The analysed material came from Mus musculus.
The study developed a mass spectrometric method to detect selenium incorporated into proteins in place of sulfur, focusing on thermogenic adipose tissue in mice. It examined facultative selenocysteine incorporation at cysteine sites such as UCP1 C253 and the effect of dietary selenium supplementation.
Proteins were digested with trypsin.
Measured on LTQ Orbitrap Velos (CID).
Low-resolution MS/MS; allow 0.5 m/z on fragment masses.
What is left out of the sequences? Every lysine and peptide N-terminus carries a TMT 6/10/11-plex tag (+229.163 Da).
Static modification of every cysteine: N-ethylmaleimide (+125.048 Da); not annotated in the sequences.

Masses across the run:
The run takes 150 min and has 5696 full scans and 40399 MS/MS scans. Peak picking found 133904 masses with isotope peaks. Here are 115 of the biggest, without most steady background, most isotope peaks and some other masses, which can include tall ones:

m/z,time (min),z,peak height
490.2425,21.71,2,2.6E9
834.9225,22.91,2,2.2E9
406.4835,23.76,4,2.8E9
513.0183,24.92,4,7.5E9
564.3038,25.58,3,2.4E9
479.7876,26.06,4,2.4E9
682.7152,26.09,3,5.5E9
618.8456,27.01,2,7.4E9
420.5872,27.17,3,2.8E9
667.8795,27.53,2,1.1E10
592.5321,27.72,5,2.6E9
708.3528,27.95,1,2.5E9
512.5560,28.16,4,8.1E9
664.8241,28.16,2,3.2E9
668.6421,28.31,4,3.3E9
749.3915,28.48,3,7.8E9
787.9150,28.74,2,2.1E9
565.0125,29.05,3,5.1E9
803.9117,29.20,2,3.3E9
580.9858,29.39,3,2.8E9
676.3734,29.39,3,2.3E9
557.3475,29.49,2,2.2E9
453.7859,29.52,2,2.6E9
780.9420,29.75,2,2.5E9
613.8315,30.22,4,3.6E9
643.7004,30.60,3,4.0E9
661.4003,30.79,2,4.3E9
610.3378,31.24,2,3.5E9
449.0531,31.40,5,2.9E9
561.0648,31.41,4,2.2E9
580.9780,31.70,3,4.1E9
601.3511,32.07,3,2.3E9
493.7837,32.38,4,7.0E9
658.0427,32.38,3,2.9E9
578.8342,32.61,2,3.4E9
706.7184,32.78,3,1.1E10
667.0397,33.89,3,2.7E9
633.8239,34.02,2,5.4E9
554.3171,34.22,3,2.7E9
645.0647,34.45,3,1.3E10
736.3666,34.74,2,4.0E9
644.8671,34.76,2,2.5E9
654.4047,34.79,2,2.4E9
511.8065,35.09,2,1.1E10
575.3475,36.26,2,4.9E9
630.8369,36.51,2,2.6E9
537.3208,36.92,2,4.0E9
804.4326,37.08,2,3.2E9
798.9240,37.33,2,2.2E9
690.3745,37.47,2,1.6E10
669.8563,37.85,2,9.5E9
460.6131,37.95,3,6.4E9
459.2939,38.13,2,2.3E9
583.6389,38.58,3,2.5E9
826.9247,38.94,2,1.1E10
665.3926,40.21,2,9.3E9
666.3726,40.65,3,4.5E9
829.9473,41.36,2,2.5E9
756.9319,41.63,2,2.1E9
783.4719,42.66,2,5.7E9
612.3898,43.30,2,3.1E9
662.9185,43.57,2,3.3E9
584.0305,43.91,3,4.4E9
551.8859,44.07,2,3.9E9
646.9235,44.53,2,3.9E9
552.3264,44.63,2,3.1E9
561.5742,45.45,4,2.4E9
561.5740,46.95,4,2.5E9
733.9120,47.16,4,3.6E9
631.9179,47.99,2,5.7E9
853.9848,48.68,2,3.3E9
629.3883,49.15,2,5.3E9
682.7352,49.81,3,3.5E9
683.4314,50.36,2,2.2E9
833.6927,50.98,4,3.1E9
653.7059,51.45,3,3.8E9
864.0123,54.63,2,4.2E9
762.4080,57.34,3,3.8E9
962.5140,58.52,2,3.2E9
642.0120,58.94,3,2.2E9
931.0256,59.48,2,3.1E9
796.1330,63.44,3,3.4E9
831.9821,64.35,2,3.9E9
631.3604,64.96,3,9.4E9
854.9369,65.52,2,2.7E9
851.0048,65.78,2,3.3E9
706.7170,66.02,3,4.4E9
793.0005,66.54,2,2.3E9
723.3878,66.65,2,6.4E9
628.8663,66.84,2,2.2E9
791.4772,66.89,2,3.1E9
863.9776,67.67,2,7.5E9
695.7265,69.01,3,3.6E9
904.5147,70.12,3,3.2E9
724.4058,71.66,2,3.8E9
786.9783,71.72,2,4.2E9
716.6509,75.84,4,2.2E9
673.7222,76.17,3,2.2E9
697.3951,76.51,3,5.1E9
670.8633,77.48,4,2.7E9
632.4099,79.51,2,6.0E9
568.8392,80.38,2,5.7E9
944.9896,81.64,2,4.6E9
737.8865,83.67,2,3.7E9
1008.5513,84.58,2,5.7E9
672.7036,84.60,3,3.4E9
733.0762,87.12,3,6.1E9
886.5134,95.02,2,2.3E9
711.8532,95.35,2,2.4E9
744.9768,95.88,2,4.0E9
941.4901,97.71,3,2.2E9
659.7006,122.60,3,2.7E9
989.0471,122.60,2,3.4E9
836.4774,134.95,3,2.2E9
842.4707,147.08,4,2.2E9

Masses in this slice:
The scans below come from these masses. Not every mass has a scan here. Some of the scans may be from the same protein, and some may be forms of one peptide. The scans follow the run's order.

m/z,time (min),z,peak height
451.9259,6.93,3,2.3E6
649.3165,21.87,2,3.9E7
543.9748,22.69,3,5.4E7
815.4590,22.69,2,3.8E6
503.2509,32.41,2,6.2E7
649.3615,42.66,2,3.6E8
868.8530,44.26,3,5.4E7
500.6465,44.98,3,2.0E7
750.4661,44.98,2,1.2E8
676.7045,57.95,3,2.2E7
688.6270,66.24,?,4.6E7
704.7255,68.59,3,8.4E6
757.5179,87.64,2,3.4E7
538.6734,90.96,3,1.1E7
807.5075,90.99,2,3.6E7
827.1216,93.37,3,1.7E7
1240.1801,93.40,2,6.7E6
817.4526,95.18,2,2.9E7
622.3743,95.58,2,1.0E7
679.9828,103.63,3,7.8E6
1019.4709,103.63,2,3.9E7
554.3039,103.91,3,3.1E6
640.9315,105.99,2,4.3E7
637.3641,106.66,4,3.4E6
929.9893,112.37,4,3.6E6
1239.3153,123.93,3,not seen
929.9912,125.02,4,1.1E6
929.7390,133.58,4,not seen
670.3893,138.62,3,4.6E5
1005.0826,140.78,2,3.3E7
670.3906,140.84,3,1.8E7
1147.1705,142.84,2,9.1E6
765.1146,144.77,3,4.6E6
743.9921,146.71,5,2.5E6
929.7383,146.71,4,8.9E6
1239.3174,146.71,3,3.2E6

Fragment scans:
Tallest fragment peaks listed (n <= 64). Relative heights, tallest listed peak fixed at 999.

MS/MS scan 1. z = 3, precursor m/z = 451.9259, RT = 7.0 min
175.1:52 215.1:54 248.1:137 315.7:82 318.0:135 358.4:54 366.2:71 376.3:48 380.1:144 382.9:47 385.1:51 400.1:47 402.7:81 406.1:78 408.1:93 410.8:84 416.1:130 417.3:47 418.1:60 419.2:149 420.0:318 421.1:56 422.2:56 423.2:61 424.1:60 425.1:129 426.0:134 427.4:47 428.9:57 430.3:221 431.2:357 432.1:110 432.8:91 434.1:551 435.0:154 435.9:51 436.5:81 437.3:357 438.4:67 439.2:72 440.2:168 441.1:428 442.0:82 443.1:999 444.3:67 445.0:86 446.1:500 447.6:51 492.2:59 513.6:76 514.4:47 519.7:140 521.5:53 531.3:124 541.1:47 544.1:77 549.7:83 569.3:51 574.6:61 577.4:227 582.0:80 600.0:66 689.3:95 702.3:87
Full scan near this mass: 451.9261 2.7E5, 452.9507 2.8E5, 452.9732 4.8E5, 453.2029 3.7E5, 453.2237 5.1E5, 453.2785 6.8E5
Leading candidate: none found

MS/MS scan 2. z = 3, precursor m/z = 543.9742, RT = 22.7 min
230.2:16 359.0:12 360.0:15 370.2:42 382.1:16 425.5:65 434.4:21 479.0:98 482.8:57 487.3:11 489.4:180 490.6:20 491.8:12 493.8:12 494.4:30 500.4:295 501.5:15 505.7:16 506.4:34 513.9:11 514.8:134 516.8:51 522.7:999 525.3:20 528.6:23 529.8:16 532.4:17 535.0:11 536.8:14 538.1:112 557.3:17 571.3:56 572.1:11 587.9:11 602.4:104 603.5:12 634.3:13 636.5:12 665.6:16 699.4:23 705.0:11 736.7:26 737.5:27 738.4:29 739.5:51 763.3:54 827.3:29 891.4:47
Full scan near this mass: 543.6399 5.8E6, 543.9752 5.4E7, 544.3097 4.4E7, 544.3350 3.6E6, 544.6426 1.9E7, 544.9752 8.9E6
Leading candidate: EQM(ox)EQHLKL
Match probability: 0.99
Protein: Medium-chain acyl-CoA ligase ACSF2, mitochondrial (Acsf2, Q8VCW8)
Fragment annotation:
mz,ion
500.4,b8^3
489.4,y2
514.8,b6^2
538.1,precursor-H2O^3
602.4,y3
571.3,b7^2
763.3,b4
739.5,y4
891.4,b5
370.2,y4^2
434.4,y5^2
603.5,y3 M+1

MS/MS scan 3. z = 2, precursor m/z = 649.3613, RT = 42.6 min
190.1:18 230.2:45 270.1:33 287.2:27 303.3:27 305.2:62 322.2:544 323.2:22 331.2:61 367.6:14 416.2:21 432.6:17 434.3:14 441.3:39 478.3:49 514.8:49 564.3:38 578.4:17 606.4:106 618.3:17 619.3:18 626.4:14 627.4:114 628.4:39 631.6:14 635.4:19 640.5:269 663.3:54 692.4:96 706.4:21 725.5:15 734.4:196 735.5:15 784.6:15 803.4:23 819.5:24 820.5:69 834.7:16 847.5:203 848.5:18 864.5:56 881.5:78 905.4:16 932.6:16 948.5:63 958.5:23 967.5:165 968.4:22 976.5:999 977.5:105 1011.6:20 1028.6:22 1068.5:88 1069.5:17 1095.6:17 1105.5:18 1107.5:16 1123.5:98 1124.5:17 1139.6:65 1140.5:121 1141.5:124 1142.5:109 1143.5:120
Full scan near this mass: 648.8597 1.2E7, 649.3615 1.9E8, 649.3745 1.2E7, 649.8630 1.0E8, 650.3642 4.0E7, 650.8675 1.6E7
Leading candidate: TFQGALEFR
Match probability: 0.99
Protein: ATP-binding cassette sub-family B member 10, mitochondrial (Abcb10, Q9JI39)
Fragment annotation:
mz,ion
976.5,b7
322.2,y2
640.5,precursor-H2O^2
847.5,b6
734.4,b5
967.5,y8
606.4,b3
977.5,b7 M+1
1123.5,b8
692.4,y6
820.5,y7
948.5,a7
305.2,y2-NH3
331.2,b1
663.3,b4
478.3,b2
564.3,y4
303.3,a1
819.5,a6
803.4,y7-NH3
958.5,b7-H2O
968.4,y8 M+1
706.4,a5
848.5,b6 M+1
1124.5,b8 M+1
735.5,b5 M+1

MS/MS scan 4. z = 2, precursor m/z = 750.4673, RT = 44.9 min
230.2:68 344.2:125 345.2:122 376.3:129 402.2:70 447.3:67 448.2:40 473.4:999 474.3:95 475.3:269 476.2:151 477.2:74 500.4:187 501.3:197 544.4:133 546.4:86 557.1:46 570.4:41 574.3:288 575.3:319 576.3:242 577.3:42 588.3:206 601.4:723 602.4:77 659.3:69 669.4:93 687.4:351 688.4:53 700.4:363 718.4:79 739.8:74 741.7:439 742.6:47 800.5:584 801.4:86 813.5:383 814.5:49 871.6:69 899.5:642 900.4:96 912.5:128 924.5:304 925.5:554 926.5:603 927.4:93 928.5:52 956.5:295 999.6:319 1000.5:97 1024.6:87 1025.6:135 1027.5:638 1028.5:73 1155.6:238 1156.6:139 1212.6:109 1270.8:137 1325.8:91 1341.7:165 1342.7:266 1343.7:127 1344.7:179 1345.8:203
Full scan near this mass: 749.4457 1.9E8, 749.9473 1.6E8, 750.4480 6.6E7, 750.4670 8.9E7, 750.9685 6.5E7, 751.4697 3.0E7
Leading candidate: DGVSVLVGAPK
Match probability: 0.99
Protein: Integrin alpha-5 (Itga5, P11688)
Fragment annotation:
mz,ion
473.4,y2
601.4,y4
899.5,b7
1027.5,b9
800.5,b6
741.7,precursor-H2O^2
813.5,y6
700.4,y5
687.4,b5
999.6,y8
956.5,b8
1155.6,y10
588.3,b4
501.3,b3
500.4,y8^2
1156.6,y10 M+1
544.4,y3
376.3,y1
912.5,y7
1000.5,y8 M+1
900.4,b7 M+1
474.3,y2 M+1
669.4,b5-H2O
801.4,b6 M+1
602.4,y4 M+1
1028.5,b9 M+1
402.2,b2
871.6,a7
659.3,a5
688.4,b5 M+1
814.5,y6 M+1
570.4,b4-H2O

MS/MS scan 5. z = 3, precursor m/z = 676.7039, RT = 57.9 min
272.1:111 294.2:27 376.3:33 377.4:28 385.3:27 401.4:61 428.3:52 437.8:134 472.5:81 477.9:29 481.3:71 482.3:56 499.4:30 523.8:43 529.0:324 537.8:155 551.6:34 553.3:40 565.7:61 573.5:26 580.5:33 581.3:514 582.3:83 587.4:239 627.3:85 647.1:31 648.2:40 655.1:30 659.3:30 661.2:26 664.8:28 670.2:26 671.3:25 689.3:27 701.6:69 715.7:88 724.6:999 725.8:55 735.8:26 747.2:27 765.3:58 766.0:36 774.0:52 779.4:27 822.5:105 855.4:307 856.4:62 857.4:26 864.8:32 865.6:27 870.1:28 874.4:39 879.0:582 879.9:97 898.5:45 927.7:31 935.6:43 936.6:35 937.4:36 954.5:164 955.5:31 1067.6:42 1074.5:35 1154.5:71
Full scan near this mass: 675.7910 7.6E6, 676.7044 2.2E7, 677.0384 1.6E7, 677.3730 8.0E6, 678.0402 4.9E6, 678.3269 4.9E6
Leading candidate: DHVPPVSLVCQNIPR
Match probability: 0.99
Protein: Large subunit GTPase 1 homolog (Lsg1, Q3UM18)
Fragment annotation:
mz,ion
724.6,y12^2
879.0,b13^2
581.3,b3
529.0,b8-H2O^2
855.4,y6
587.4,b9^2
954.5,y7
537.8,b8^2
437.8,b6^2
272.1,y2
822.5,b12^2
715.7,y12-H2O^2 or y12-NH3^2
627.3,y5 or y10^2
582.3,b3 M+1
472.5,b7-H2O^2
1154.5,y9
774.0,y13^2
1067.6,y8
553.3,a3
874.4,b6
955.5,y7 M+1
499.4,y4
477.9,y7^2
385.3,y3

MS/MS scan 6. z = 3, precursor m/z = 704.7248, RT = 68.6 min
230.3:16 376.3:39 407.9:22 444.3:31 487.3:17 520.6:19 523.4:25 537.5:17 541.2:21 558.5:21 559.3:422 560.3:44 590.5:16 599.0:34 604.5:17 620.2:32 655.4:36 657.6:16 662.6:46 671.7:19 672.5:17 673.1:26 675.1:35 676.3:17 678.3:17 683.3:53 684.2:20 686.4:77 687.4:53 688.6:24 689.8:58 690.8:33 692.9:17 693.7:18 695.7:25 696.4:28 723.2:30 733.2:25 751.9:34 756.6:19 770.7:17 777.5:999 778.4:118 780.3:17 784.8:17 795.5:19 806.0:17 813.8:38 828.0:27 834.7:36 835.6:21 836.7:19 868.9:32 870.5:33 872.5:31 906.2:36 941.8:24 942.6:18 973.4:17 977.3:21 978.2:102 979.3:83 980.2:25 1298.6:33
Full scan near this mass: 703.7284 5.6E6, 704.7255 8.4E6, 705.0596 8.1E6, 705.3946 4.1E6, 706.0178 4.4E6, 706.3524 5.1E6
Leading candidate: VDDVRPEVTWYFK
Match probability: 0.99
Protein: Prostaglandin F2 receptor negative regulator (Ptgfrn, Q9WV91)
Fragment annotation:
mz,ion
777.5,y10^2
559.3,b3
686.4,y3
560.3,b3 M+1
376.3,y1
1298.6,y8
868.9,b12^2
872.5,y4
444.3,b2
523.4,y2
407.9,b5^2
541.2,b3-H2O

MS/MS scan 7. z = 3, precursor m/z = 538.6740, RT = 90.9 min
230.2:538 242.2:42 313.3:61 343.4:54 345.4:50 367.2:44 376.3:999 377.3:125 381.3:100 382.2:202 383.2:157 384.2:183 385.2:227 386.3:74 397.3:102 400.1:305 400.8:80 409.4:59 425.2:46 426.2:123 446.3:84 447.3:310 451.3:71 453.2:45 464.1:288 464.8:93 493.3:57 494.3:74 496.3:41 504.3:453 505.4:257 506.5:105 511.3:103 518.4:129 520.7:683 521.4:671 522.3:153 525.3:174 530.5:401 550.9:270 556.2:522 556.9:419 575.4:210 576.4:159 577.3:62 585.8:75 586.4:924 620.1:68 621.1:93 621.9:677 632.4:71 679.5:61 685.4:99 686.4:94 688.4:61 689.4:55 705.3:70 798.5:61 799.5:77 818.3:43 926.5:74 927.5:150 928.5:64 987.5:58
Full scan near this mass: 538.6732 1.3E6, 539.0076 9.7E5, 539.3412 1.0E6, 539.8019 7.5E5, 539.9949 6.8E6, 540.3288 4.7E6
Leading candidate: VDQLLQLAQK
Match probability: 0.99
Protein: ATP-binding cassette sub-family B member 10, mitochondrial (Abcb10, Q9JI39)
Fragment annotation:
mz,ion
376.3,y1
520.7,b7^2
556.2,b8^2
504.3,y2
400.1,b5^2
464.1,b6^2
575.4,y3
377.3,y1 M+1
426.2,b2-H2O
511.3,b7-H2O^2
685.4,b4
585.8,y8^2
926.5,b6
620.1,b9^2
798.5,b5
688.4,y4

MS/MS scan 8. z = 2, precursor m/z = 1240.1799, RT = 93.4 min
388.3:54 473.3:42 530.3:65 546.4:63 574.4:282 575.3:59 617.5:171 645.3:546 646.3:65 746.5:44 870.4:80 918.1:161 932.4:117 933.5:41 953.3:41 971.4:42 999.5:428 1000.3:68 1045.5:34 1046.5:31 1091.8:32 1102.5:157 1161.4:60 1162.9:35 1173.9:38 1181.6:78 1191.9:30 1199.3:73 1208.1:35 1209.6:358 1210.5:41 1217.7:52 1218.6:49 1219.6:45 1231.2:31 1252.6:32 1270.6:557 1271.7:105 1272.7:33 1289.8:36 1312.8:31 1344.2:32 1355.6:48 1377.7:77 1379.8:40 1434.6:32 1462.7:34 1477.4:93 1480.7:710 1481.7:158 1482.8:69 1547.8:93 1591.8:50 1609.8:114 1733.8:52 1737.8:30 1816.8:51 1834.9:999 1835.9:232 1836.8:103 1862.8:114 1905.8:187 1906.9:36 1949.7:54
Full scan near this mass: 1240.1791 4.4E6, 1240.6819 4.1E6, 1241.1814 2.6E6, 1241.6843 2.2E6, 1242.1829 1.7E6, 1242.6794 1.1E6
Leading candidate: SAWAPQEPLPAGLWESGPK
Match probability: 0.99
Protein: Sterol regulatory element-binding protein cleavage-activating protein (Scap, Q6GQT6)
Fragment annotation:
mz,ion
1834.9,y15
1480.7,y12
1270.6,y10
645.3,b4
999.5,b7
1209.6,b9
574.4,b3
1835.9,y15 M+1
1905.8,y16
617.5,y4
918.1,y15^2
1481.7,y12 M+1
1102.5,y8
932.4,y6
1609.8,y13
1862.8,b15
1271.7,y10 M+1
1547.8,b13
870.4,b6
1181.6,a9
1377.7,b11
1000.3,b7 M+1
530.3,y3
646.3,b4 M+1
546.4,a3
575.3,b3 M+1
388.3,b2
1733.8,b14
1816.8,y15-H2O
1591.8,y13-H2O
746.5,y5
971.4,a7
473.3,y2
1210.5,b9 M+1
933.5,y6 M+1
1906.9,y16 M+1
1462.7,y12-H2O
1045.5,y7
1252.6,y10-H2O
1434.6,b12
1231.2,precursor-H2O^2
1737.8,y14

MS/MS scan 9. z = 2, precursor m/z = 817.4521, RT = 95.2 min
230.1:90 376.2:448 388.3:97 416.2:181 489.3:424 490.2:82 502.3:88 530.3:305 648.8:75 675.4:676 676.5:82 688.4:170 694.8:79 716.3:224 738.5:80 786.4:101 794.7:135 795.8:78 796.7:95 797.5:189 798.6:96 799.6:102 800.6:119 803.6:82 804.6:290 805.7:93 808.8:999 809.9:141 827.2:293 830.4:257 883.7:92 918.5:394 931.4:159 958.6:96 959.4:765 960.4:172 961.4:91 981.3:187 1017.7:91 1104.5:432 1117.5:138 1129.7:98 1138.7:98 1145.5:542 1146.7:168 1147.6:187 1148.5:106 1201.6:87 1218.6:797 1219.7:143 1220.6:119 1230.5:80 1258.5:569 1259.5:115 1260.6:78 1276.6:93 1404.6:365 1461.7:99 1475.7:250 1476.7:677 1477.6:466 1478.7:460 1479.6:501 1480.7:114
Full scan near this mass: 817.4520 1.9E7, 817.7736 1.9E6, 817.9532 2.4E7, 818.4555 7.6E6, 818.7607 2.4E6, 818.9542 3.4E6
Leading candidate: WNWNEWLK
Match probability: 0.99
Protein: Phosphatidylinositol 3-kinase catalytic subunit type 3 (Pik3c3, Q6PF93)
Fragment annotation:
mz,ion
1218.6,y7
959.4,b5
675.4,y3
1258.5,b7
1145.5,b6
376.2,y1
1104.5,y6
489.3,y2
918.5,y5
530.3,b2
804.6,y4
830.4,b4
716.3,b3
416.2,b1
960.4,b5 M+1
688.4,a3
931.4,a5
1219.7,y7 M+1
1117.5,a6
1259.5,b7 M+1
786.4,y4-H2O
388.3,a1
805.7,y4 M+1
502.3,a2
1201.6,y7-NH3
490.2,y2 M+1
676.5,y3 M+1

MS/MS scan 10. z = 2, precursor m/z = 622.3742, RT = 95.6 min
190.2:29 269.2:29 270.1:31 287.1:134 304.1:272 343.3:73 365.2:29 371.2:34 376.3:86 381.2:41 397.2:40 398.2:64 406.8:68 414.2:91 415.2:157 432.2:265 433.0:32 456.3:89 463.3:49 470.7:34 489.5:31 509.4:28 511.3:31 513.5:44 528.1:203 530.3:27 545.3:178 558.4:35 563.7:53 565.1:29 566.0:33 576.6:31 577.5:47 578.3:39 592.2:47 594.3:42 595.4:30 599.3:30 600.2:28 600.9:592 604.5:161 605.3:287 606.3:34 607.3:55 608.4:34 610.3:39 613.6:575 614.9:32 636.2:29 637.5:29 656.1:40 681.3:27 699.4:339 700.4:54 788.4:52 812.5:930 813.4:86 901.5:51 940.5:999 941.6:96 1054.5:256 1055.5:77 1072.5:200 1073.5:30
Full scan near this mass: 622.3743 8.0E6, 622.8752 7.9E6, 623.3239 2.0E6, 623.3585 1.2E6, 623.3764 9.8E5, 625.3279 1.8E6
Leading candidate: LLGWLQER
Match probability: 0.99
Protein: Inositol 1,4,5-trisphosphate receptor-interacting protein-like 2 (Itpripl2, Q3UV16)
Fragment annotation:
mz,ion
940.5,b6
812.5,b5
613.6,precursor-H2O^2
699.4,b4
304.1,y2
432.2,y3
545.3,y4
415.2,y3-NH3
287.1,y2-NH3
941.6,b6 M+1
414.2,y3-H2O
456.3,b2
813.4,b5 M+1
343.3,b1
700.4,b4 M+1
788.4,y6
901.5,y7
513.5,b3
433.0,y3 M+1

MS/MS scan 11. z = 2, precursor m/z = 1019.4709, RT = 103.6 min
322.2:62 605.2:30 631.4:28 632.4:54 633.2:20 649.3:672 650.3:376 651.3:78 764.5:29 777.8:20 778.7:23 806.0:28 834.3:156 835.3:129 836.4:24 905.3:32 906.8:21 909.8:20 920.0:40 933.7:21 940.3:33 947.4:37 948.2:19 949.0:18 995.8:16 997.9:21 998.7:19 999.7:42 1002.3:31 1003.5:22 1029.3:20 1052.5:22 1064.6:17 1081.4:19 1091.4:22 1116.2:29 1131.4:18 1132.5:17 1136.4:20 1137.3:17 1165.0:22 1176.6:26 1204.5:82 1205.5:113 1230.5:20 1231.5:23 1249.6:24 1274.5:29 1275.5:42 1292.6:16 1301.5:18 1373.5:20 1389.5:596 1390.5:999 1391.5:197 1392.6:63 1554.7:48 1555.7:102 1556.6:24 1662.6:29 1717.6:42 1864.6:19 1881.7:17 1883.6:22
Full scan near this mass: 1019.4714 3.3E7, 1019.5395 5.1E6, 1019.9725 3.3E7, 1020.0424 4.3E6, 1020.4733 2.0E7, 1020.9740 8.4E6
Leading candidate: FCNDLCVDPTEFR
Match probability: 0.99
Protein: DCN1-like protein 3 (Dcun1d3, Q8K0V2)
Fragment annotation:
mz,ion
649.3,y5
1389.5,b8
650.3,y5 M+1
834.3,b4
1204.5,y9
322.2,y2
632.4,y5-NH3
947.4,b5
605.2,b2
1274.5,b7
631.4,y5-H2O
1091.4,y8
633.2,y5-NH3 M+1
1301.5,y10-H2O

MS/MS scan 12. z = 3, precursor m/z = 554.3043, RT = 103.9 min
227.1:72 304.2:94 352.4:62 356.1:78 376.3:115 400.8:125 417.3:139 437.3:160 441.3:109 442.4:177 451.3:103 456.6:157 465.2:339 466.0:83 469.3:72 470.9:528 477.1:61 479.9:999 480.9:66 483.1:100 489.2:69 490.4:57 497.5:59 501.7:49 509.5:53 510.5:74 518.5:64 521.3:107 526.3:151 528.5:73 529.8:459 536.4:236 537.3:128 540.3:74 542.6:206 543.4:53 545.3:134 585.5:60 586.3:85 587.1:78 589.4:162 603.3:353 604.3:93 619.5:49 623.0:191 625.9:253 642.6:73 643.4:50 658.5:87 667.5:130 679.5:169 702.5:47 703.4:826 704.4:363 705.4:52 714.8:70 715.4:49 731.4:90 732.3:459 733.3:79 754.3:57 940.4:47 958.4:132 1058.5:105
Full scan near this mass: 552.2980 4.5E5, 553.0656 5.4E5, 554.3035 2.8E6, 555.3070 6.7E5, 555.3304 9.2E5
Leading candidate: IVFNPEEWIER
Match probability: 0.99
Protein: Protein O-mannosyl-transferase TMEM260 (Tmem260, Q8BMD6)
Fragment annotation:
mz,ion
479.9,y7^2
703.4,b4
470.9,y7-H2O^2
732.3,y5
529.8,b7^2
704.4,b4 M+1
603.3,y4
465.2,b6^2
623.0,b8^2
442.4,b2
679.5,b9^2
589.4,b3
417.3,y3
958.4,y7
400.8,b5^2
1058.5,b7
304.2,y2
604.3,y4 M+1
586.3,y4-NH3
733.3,y5 M+1
940.4,y7-H2O

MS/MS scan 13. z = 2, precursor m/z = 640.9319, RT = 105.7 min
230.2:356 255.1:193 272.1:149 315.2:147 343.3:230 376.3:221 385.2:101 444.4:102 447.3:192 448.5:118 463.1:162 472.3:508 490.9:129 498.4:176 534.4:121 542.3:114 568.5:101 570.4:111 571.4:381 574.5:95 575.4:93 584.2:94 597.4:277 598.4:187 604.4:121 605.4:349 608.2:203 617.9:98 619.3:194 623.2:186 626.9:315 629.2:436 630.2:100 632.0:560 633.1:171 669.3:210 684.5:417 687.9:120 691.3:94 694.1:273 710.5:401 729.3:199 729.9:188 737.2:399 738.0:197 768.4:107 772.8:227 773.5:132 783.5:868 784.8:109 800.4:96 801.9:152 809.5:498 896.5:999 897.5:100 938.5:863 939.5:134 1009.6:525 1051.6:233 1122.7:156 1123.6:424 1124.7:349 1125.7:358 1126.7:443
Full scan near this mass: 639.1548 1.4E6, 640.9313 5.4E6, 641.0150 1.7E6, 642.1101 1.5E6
Leading candidate: IEVLVLLPR
Match probability: 0.99
Protein: Atrial natriuretic peptide receptor 3 (Npr3, P70180)
Fragment annotation:
mz,ion
896.5,b6
783.5,b5
938.5,y8
632.0,precursor-H2O^2
1009.6,b7
472.3,b2
809.5,y7
684.5,b4
710.5,y6
571.4,b3
597.4,y5
343.3,b1
255.1,y2-NH3
498.4,y4
272.1,y2
315.2,a1
939.5,y8 M+1
444.4,a2
385.2,y3
897.5,b6 M+1

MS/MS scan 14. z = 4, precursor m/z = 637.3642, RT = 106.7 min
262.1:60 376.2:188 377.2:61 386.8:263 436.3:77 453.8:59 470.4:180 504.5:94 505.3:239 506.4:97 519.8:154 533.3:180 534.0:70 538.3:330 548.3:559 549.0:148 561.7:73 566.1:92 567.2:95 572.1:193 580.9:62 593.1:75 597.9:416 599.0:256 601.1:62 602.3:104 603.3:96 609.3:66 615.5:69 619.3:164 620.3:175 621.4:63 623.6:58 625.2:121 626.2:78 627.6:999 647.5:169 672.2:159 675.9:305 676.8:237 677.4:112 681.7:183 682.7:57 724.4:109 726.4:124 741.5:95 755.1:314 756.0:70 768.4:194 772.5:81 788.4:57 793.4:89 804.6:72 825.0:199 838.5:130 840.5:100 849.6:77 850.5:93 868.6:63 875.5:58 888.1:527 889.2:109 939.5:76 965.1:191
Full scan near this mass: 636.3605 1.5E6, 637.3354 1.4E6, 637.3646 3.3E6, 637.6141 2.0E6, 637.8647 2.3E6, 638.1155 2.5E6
Leading candidate: CVPSVVVGVVGMGHVPGIEK
Match probability: 0.99
Protein: TraB domain-containing protein (Trabd, Q99JY4)
Fragment annotation:
mz,ion
627.6,y10^2
548.3,b8^2
888.1,b15^2
597.9,b9^2
755.1,y13^2
675.9,b11^2
386.8,y5^2
505.3,y2
965.1,b17^2
376.2,y1
533.3,y8^2
647.5,b10^2
838.5,b14^2
726.4,y12^2
840.5,b5
506.4,y2 M+1
741.5,b12^2 or b4
772.5,y5
436.3,y6^2
939.5,b6
804.6,y14^2
377.2,y1 M+1

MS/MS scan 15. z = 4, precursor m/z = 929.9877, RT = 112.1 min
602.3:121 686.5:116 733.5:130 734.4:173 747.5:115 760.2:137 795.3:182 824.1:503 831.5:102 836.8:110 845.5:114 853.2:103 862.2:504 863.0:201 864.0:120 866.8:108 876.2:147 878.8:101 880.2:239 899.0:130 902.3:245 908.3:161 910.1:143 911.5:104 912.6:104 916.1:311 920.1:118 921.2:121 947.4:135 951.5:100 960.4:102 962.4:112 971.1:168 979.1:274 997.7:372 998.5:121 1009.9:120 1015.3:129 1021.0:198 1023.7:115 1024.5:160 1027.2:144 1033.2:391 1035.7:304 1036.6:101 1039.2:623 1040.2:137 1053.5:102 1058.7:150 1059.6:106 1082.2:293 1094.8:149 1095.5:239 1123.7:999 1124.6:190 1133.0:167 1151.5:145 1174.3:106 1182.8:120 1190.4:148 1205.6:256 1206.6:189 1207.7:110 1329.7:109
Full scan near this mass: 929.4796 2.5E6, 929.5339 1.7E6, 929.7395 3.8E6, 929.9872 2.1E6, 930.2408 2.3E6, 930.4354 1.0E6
Leading candidate: VNEFLQVEGYSNIYAIGDCADTKEPK with an M+1 precursor
Match probability: 0.50
Protein: Ferroptosis suppressor protein 1 (Aifm2, Q8BUE4), if the peptide is right
Fragment annotation:
mz,ion
862.2,b13^2
824.1,y10^2
997.7,y13^2
916.1,y12^2
1035.7,b16^2
979.1,b15^2
602.3,y3
960.4,b6

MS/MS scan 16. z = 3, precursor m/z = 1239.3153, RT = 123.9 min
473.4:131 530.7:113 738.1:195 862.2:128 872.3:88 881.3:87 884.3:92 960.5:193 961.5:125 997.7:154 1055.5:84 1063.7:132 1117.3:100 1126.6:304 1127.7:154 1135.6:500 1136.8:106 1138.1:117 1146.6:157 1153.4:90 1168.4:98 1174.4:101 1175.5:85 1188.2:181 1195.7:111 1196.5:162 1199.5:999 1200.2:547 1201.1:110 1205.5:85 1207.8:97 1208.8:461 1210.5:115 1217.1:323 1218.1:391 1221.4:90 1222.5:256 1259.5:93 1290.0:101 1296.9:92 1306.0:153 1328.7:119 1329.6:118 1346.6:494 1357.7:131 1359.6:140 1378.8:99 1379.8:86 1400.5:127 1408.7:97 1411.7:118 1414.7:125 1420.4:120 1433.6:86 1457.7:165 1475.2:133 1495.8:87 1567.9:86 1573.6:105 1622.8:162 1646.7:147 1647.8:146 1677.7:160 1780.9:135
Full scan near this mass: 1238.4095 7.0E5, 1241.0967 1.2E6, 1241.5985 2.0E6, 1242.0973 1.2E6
Leading candidate: VNEFLQVEGYSNIYAIGDCADTKEPK
Match probability: 0.90
Protein: Ferroptosis suppressor protein 1 (Aifm2, Q8BUE4)
Fragment annotation:
mz,ion
960.5,b6
1457.7,y8-NH3
997.7,y13^2
1646.7,y10
1647.8,y10 M+1
473.4,y2
862.2,b13^2
961.5,b6 M+1
1328.7,b21^2
1378.8,y20^2
1408.7,b10
1495.8,b11

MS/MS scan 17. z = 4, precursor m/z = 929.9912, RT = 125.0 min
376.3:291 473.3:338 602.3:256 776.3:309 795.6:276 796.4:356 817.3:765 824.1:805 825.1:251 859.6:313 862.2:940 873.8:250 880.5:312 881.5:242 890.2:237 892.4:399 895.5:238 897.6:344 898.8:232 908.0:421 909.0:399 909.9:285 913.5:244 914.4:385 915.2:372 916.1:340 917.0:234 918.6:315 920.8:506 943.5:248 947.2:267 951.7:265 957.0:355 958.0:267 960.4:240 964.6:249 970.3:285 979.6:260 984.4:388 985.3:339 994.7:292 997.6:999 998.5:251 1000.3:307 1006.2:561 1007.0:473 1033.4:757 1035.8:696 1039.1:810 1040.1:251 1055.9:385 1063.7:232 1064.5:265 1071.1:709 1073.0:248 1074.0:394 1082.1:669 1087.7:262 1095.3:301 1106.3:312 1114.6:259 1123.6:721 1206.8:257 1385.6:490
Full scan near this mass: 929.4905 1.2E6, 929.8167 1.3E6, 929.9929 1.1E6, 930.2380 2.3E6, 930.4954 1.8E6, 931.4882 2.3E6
Leading candidate: VNEFLQVEGYSNIYAIGDCADTKEPK with an M+1 precursor
Match probability: 0.85
Protein: Ferroptosis suppressor protein 1 (Aifm2, Q8BUE4)
Fragment annotation:
mz,ion
997.6,y13^2
862.2,b13^2
1035.8,b16^2
473.3,y2
376.3,y1
970.3,b15-H2O^2
795.6,y9^2
1064.5,b17^2
602.3,y3
943.5,b14^2 or b6-NH3
960.4,b6

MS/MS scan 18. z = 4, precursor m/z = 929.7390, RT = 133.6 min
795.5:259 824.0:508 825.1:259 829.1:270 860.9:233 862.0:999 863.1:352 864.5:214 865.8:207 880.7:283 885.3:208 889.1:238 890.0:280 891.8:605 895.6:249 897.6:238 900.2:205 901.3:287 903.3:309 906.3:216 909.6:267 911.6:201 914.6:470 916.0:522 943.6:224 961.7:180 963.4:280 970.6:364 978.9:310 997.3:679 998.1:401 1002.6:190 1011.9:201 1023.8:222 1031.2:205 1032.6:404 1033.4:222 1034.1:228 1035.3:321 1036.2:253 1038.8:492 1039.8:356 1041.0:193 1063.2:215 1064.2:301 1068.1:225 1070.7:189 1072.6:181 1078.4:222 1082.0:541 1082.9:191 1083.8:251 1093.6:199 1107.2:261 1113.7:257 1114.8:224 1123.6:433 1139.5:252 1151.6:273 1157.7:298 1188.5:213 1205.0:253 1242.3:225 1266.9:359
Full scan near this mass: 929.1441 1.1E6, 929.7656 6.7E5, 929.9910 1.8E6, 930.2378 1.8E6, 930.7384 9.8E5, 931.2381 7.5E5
Leading candidate: VNEFLQVEGYSNIYAIGDCADTKEPK
Match probability: 0.90
Protein: Ferroptosis suppressor protein 1 (Aifm2, Q8BUE4)
Fragment annotation:
mz,ion
862.0,b13^2
978.9,b15^2
1064.2,b17^2
1188.5,b8

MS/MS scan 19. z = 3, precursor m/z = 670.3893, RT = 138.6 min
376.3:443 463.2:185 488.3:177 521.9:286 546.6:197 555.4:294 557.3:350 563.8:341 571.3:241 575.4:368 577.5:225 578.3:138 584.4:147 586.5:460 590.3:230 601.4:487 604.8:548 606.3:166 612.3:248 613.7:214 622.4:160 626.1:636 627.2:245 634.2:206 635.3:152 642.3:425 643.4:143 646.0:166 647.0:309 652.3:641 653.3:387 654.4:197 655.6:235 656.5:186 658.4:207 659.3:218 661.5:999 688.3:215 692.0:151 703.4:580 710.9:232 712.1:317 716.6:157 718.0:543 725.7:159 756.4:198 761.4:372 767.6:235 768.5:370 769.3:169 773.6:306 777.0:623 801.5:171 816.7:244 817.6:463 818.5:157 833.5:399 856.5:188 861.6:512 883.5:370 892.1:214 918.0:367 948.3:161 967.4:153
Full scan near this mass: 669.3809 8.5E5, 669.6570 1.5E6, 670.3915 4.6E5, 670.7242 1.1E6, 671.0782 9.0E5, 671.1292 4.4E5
Leading candidate: LPGTGIDPEVLLSEAIR
Match probability: 0.99
Protein: Protein O-mannosyl-transferase TMEM260 (Tmem260, Q8BMD6)
Fragment annotation:
mz,ion
661.5,b11^2
604.8,b10^2
718.0,b12^2
861.6,b15^2
761.4,b13^2
768.5,b6
883.5,b7
575.4,y5
918.0,b16^2
563.8,y10^2
688.3,y6
488.3,y4
801.5,y7
769.3,b6 M+1

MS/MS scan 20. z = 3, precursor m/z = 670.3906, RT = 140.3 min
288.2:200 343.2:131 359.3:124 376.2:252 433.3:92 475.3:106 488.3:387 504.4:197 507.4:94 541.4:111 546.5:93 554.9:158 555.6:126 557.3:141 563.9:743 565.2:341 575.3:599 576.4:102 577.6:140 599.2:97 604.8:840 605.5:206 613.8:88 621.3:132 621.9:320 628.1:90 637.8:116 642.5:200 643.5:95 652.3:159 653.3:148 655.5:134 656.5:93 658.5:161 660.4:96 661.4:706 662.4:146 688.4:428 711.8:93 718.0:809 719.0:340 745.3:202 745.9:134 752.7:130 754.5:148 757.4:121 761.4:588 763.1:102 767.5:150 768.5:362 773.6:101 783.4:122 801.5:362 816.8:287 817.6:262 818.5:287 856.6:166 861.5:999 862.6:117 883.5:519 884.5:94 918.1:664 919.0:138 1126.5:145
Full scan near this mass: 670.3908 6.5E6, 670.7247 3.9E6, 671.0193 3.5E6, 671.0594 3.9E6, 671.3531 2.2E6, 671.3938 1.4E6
Same precursor as scan 19, but 2 min later. The peaks in common include that scan's b13^2, b15^2, b16^2, y4, y5, y6, y7 and y10^2.
Leading candidate: LPGTGIDPEVLLSEAIR
Match probability: 0.99
Protein: Protein O-mannosyl-transferase TMEM260 (Tmem260, Q8BMD6)
Fragment annotation:
mz,ion
861.5,b15^2
604.8,b10^2
718.0,b12^2
563.9,y10^2
661.4,b11^2
918.1,b16^2
575.3,y5
761.4,b13^2
883.5,b7
688.4,y6
488.3,y4
768.5,b6
801.5,y7
288.2,y2
557.3,y5-H2O
655.5,b5
621.3,y11^2
343.2,b1
359.3,y3
576.4,y5 M+1
884.5,b7 M+1
546.5,b9-H2O^2

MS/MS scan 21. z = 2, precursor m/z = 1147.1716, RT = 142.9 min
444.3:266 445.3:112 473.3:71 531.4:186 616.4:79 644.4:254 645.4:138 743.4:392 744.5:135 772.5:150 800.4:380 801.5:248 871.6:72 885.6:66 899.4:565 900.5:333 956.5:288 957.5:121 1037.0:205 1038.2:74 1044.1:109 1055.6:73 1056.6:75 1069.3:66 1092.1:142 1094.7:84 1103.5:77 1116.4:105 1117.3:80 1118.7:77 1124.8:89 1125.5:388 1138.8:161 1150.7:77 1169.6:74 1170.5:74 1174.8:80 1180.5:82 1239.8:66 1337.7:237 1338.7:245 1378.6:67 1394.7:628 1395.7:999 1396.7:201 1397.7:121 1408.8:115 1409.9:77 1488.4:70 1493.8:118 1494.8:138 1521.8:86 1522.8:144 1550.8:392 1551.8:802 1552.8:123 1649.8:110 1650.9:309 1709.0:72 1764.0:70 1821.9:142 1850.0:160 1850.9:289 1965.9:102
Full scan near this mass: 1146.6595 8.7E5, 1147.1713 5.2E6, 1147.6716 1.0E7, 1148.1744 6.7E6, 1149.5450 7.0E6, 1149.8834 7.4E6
Leading candidate: VDSLVGVGPANGLLWIGLQR
Match probability: 0.99
Protein: Endosialin (Cd248, Q91V98)
Fragment annotation:
mz,ion
1394.7,y13
899.4,b7
743.4,b5
1550.8,y15
800.4,b6
900.5,b7 M+1
956.5,b8
444.3,b2
644.4,b4
801.5,b6 M+1
1338.7,y12 M+1
1337.7,y12
531.4,b3
1850.0,y18
772.5,y6
645.4,b4 M+1
744.5,b5 M+1
957.5,b8 M+1
1493.8,y14
1408.8,b13
1649.8,y16
1521.8,b14
616.4,a4
1409.9,b13 M+1
1169.6,y10
1055.6,y9
871.6,a7
473.3,y4
885.6,y7

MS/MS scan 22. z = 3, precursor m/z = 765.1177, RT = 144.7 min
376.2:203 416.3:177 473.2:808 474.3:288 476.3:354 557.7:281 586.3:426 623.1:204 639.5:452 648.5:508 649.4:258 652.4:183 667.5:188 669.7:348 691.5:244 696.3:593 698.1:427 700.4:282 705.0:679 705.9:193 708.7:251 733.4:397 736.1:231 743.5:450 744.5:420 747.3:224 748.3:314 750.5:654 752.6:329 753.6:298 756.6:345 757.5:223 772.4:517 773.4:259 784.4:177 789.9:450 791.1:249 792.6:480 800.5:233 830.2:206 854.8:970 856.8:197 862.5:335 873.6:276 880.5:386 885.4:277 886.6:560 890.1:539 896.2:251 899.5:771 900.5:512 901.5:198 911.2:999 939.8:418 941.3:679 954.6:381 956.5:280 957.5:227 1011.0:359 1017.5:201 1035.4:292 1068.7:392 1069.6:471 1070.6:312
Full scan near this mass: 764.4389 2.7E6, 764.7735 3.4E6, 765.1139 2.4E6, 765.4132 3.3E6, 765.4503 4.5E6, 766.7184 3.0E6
The same neutral mass as scan 21, in a different charge state, but 2 min later. The peaks in common include scan 21's b5, b6, b7, b8, y4, y6 and y7.
Leading candidate: VDSLVGVGPANGLLWIGLQR
Match probability: 0.90
Protein: Endosialin (Cd248, Q91V98)
Fragment annotation:
mz,ion
911.2,b16^2
473.2,y4
899.5,b7
705.0,b13^2
772.4,y6
900.5,b7 M+1
648.5,b12^2
639.5,b12-H2O^2
743.5,b5
698.1,y13^2
586.3,y5
939.8,b17^2
669.7,y12^2
474.3,y4 M+1
956.5,b8
885.4,y7
773.4,y6 M+1
800.5,b6
747.3,y14^2
416.3,y3

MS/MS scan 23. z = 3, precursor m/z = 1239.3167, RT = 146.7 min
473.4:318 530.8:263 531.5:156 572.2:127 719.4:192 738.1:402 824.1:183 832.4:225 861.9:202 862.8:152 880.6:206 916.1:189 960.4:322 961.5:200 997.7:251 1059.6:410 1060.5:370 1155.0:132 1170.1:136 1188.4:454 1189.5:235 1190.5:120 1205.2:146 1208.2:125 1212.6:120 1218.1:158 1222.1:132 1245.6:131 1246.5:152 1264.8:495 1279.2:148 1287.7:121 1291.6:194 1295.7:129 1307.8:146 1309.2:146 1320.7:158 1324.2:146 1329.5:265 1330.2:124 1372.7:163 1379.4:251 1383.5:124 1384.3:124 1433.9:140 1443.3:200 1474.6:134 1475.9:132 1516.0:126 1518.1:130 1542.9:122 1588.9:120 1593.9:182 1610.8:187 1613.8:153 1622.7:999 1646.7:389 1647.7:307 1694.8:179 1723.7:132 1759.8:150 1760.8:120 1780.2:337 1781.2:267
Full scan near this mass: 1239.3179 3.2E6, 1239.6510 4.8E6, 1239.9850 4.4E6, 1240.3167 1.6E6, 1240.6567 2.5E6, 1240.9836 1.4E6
The same precursor as scan 16, but 23 min later. Recurring here: that scan's b6, b13^2, y2, y10 and y13^2.
Leading candidate: VNEFLQVEGYSNIYAIGDCADTKEPK
Match probability: 0.99
Protein: Ferroptosis suppressor protein 1 (Aifm2, Q8BUE4)
Fragment annotation:
mz,ion
1622.7,b24^2
1264.8,y18^2
1188.4,b8
1059.6,b7
738.1,y8^2
1646.7,y10
960.4,b6
473.4,y2
1647.7,y10 M+1
1329.5,y19^2
997.7,y13^2
1189.5,b8 M+1
832.4,b5
880.6,y11^2 or y19-H2O^3
861.9,b13^2
961.5,b6 M+1
719.4,b4
916.1,y12^2
1246.5,y7
1759.8,y11
1433.9,y21-H2O^2
1474.6,y8
1155.0,y16^2
1245.6,b9
572.2,b3
1760.8,y11 M+1

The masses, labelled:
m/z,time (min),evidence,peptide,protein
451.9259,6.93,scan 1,not assigned,-
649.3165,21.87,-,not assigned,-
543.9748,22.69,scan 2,EQM(ox)EQHLKL,Acsf2
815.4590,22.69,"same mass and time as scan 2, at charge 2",EQM(ox)EQHLKL,Acsf2
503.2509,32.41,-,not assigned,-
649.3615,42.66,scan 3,TFQGALEFR,Abcb10
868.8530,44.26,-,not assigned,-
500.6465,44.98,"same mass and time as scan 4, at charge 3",DGVSVLVGAPK,Itga5
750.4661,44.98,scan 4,DGVSVLVGAPK,Itga5
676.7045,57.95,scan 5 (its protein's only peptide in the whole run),DHVPPVSLVCQNIPR,Lsg1 (rests on one peptide)
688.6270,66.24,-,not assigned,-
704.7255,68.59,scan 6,VDDVRPEVTWYFK,Ptgfrn
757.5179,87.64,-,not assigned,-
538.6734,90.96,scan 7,VDQLLQLAQK,Abcb10
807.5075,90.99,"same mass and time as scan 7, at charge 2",VDQLLQLAQK,Abcb10
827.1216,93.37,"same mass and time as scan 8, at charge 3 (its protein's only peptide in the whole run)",SAWAPQEPLPAGLWESGPK,Scap (rests on one peptide)
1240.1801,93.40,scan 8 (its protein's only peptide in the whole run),SAWAPQEPLPAGLWESGPK,Scap (rests on one peptide)
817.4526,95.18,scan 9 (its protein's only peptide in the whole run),WNWNEWLK,Pik3c3 (rests on one peptide)
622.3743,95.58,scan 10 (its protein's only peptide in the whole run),LLGWLQER,Itpripl2 (rests on one peptide)
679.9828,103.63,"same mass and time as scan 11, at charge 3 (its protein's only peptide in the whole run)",FCNDLCVDPTEFR,Dcun1d3 (rests on one peptide)
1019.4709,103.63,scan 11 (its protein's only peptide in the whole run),FCNDLCVDPTEFR,Dcun1d3 (rests on one peptide)
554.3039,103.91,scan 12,IVFNPEEWIER,Tmem260
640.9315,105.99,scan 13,IEVLVLLPR,Npr3
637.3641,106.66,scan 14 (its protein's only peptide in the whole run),CVPSVVVGVVGMGHVPGIEK,Trabd (rests on one peptide)
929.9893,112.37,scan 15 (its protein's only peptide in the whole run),VNEFLQVEGYSNIYAIGDCADTKEPK with an M+1 precursor (uncertain),"Aifm2, if the peptide is right (rests on one peptide)"
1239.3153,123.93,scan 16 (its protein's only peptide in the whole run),VNEFLQVEGYSNIYAIGDCADTKEPK,Aifm2 (rests on one peptide)
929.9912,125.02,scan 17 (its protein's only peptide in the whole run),VNEFLQVEGYSNIYAIGDCADTKEPK with an M+1 precursor,Aifm2 (rests on one peptide)
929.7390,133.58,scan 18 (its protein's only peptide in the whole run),VNEFLQVEGYSNIYAIGDCADTKEPK,Aifm2 (rests on one peptide)
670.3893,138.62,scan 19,LPGTGIDPEVLLSEAIR,Tmem260
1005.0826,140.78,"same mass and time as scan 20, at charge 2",LPGTGIDPEVLLSEAIR,Tmem260
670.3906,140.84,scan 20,LPGTGIDPEVLLSEAIR,Tmem260
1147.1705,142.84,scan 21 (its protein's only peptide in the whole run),VDSLVGVGPANGLLWIGLQR,Cd248 (rests on one peptide)
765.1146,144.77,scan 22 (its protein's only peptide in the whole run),VDSLVGVGPANGLLWIGLQR,Cd248 (rests on one peptide)
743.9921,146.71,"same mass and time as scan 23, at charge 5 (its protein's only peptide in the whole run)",VNEFLQVEGYSNIYAIGDCADTKEPK,Aifm2 (rests on one peptide)
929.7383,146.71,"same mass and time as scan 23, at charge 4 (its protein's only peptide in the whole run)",VNEFLQVEGYSNIYAIGDCADTKEPK,Aifm2 (rests on one peptide)
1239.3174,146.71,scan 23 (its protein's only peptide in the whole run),VNEFLQVEGYSNIYAIGDCADTKEPK,Aifm2 (rests on one peptide)

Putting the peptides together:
- Scans 3 and 7: 2 peptides of ATP-binding cassette sub-family B member 10, mitochondrial (Abcb10, Q9JI39). These scans cover residues 346-355 and 452-460 of its 715 residues.
- Scans 12, 19 and 20: 2 peptides of Protein O-mannosyl-transferase TMEM260 (Tmem260, Q8BMD6). These scans cover residues 548-558 and 649-665 of its 703 residues.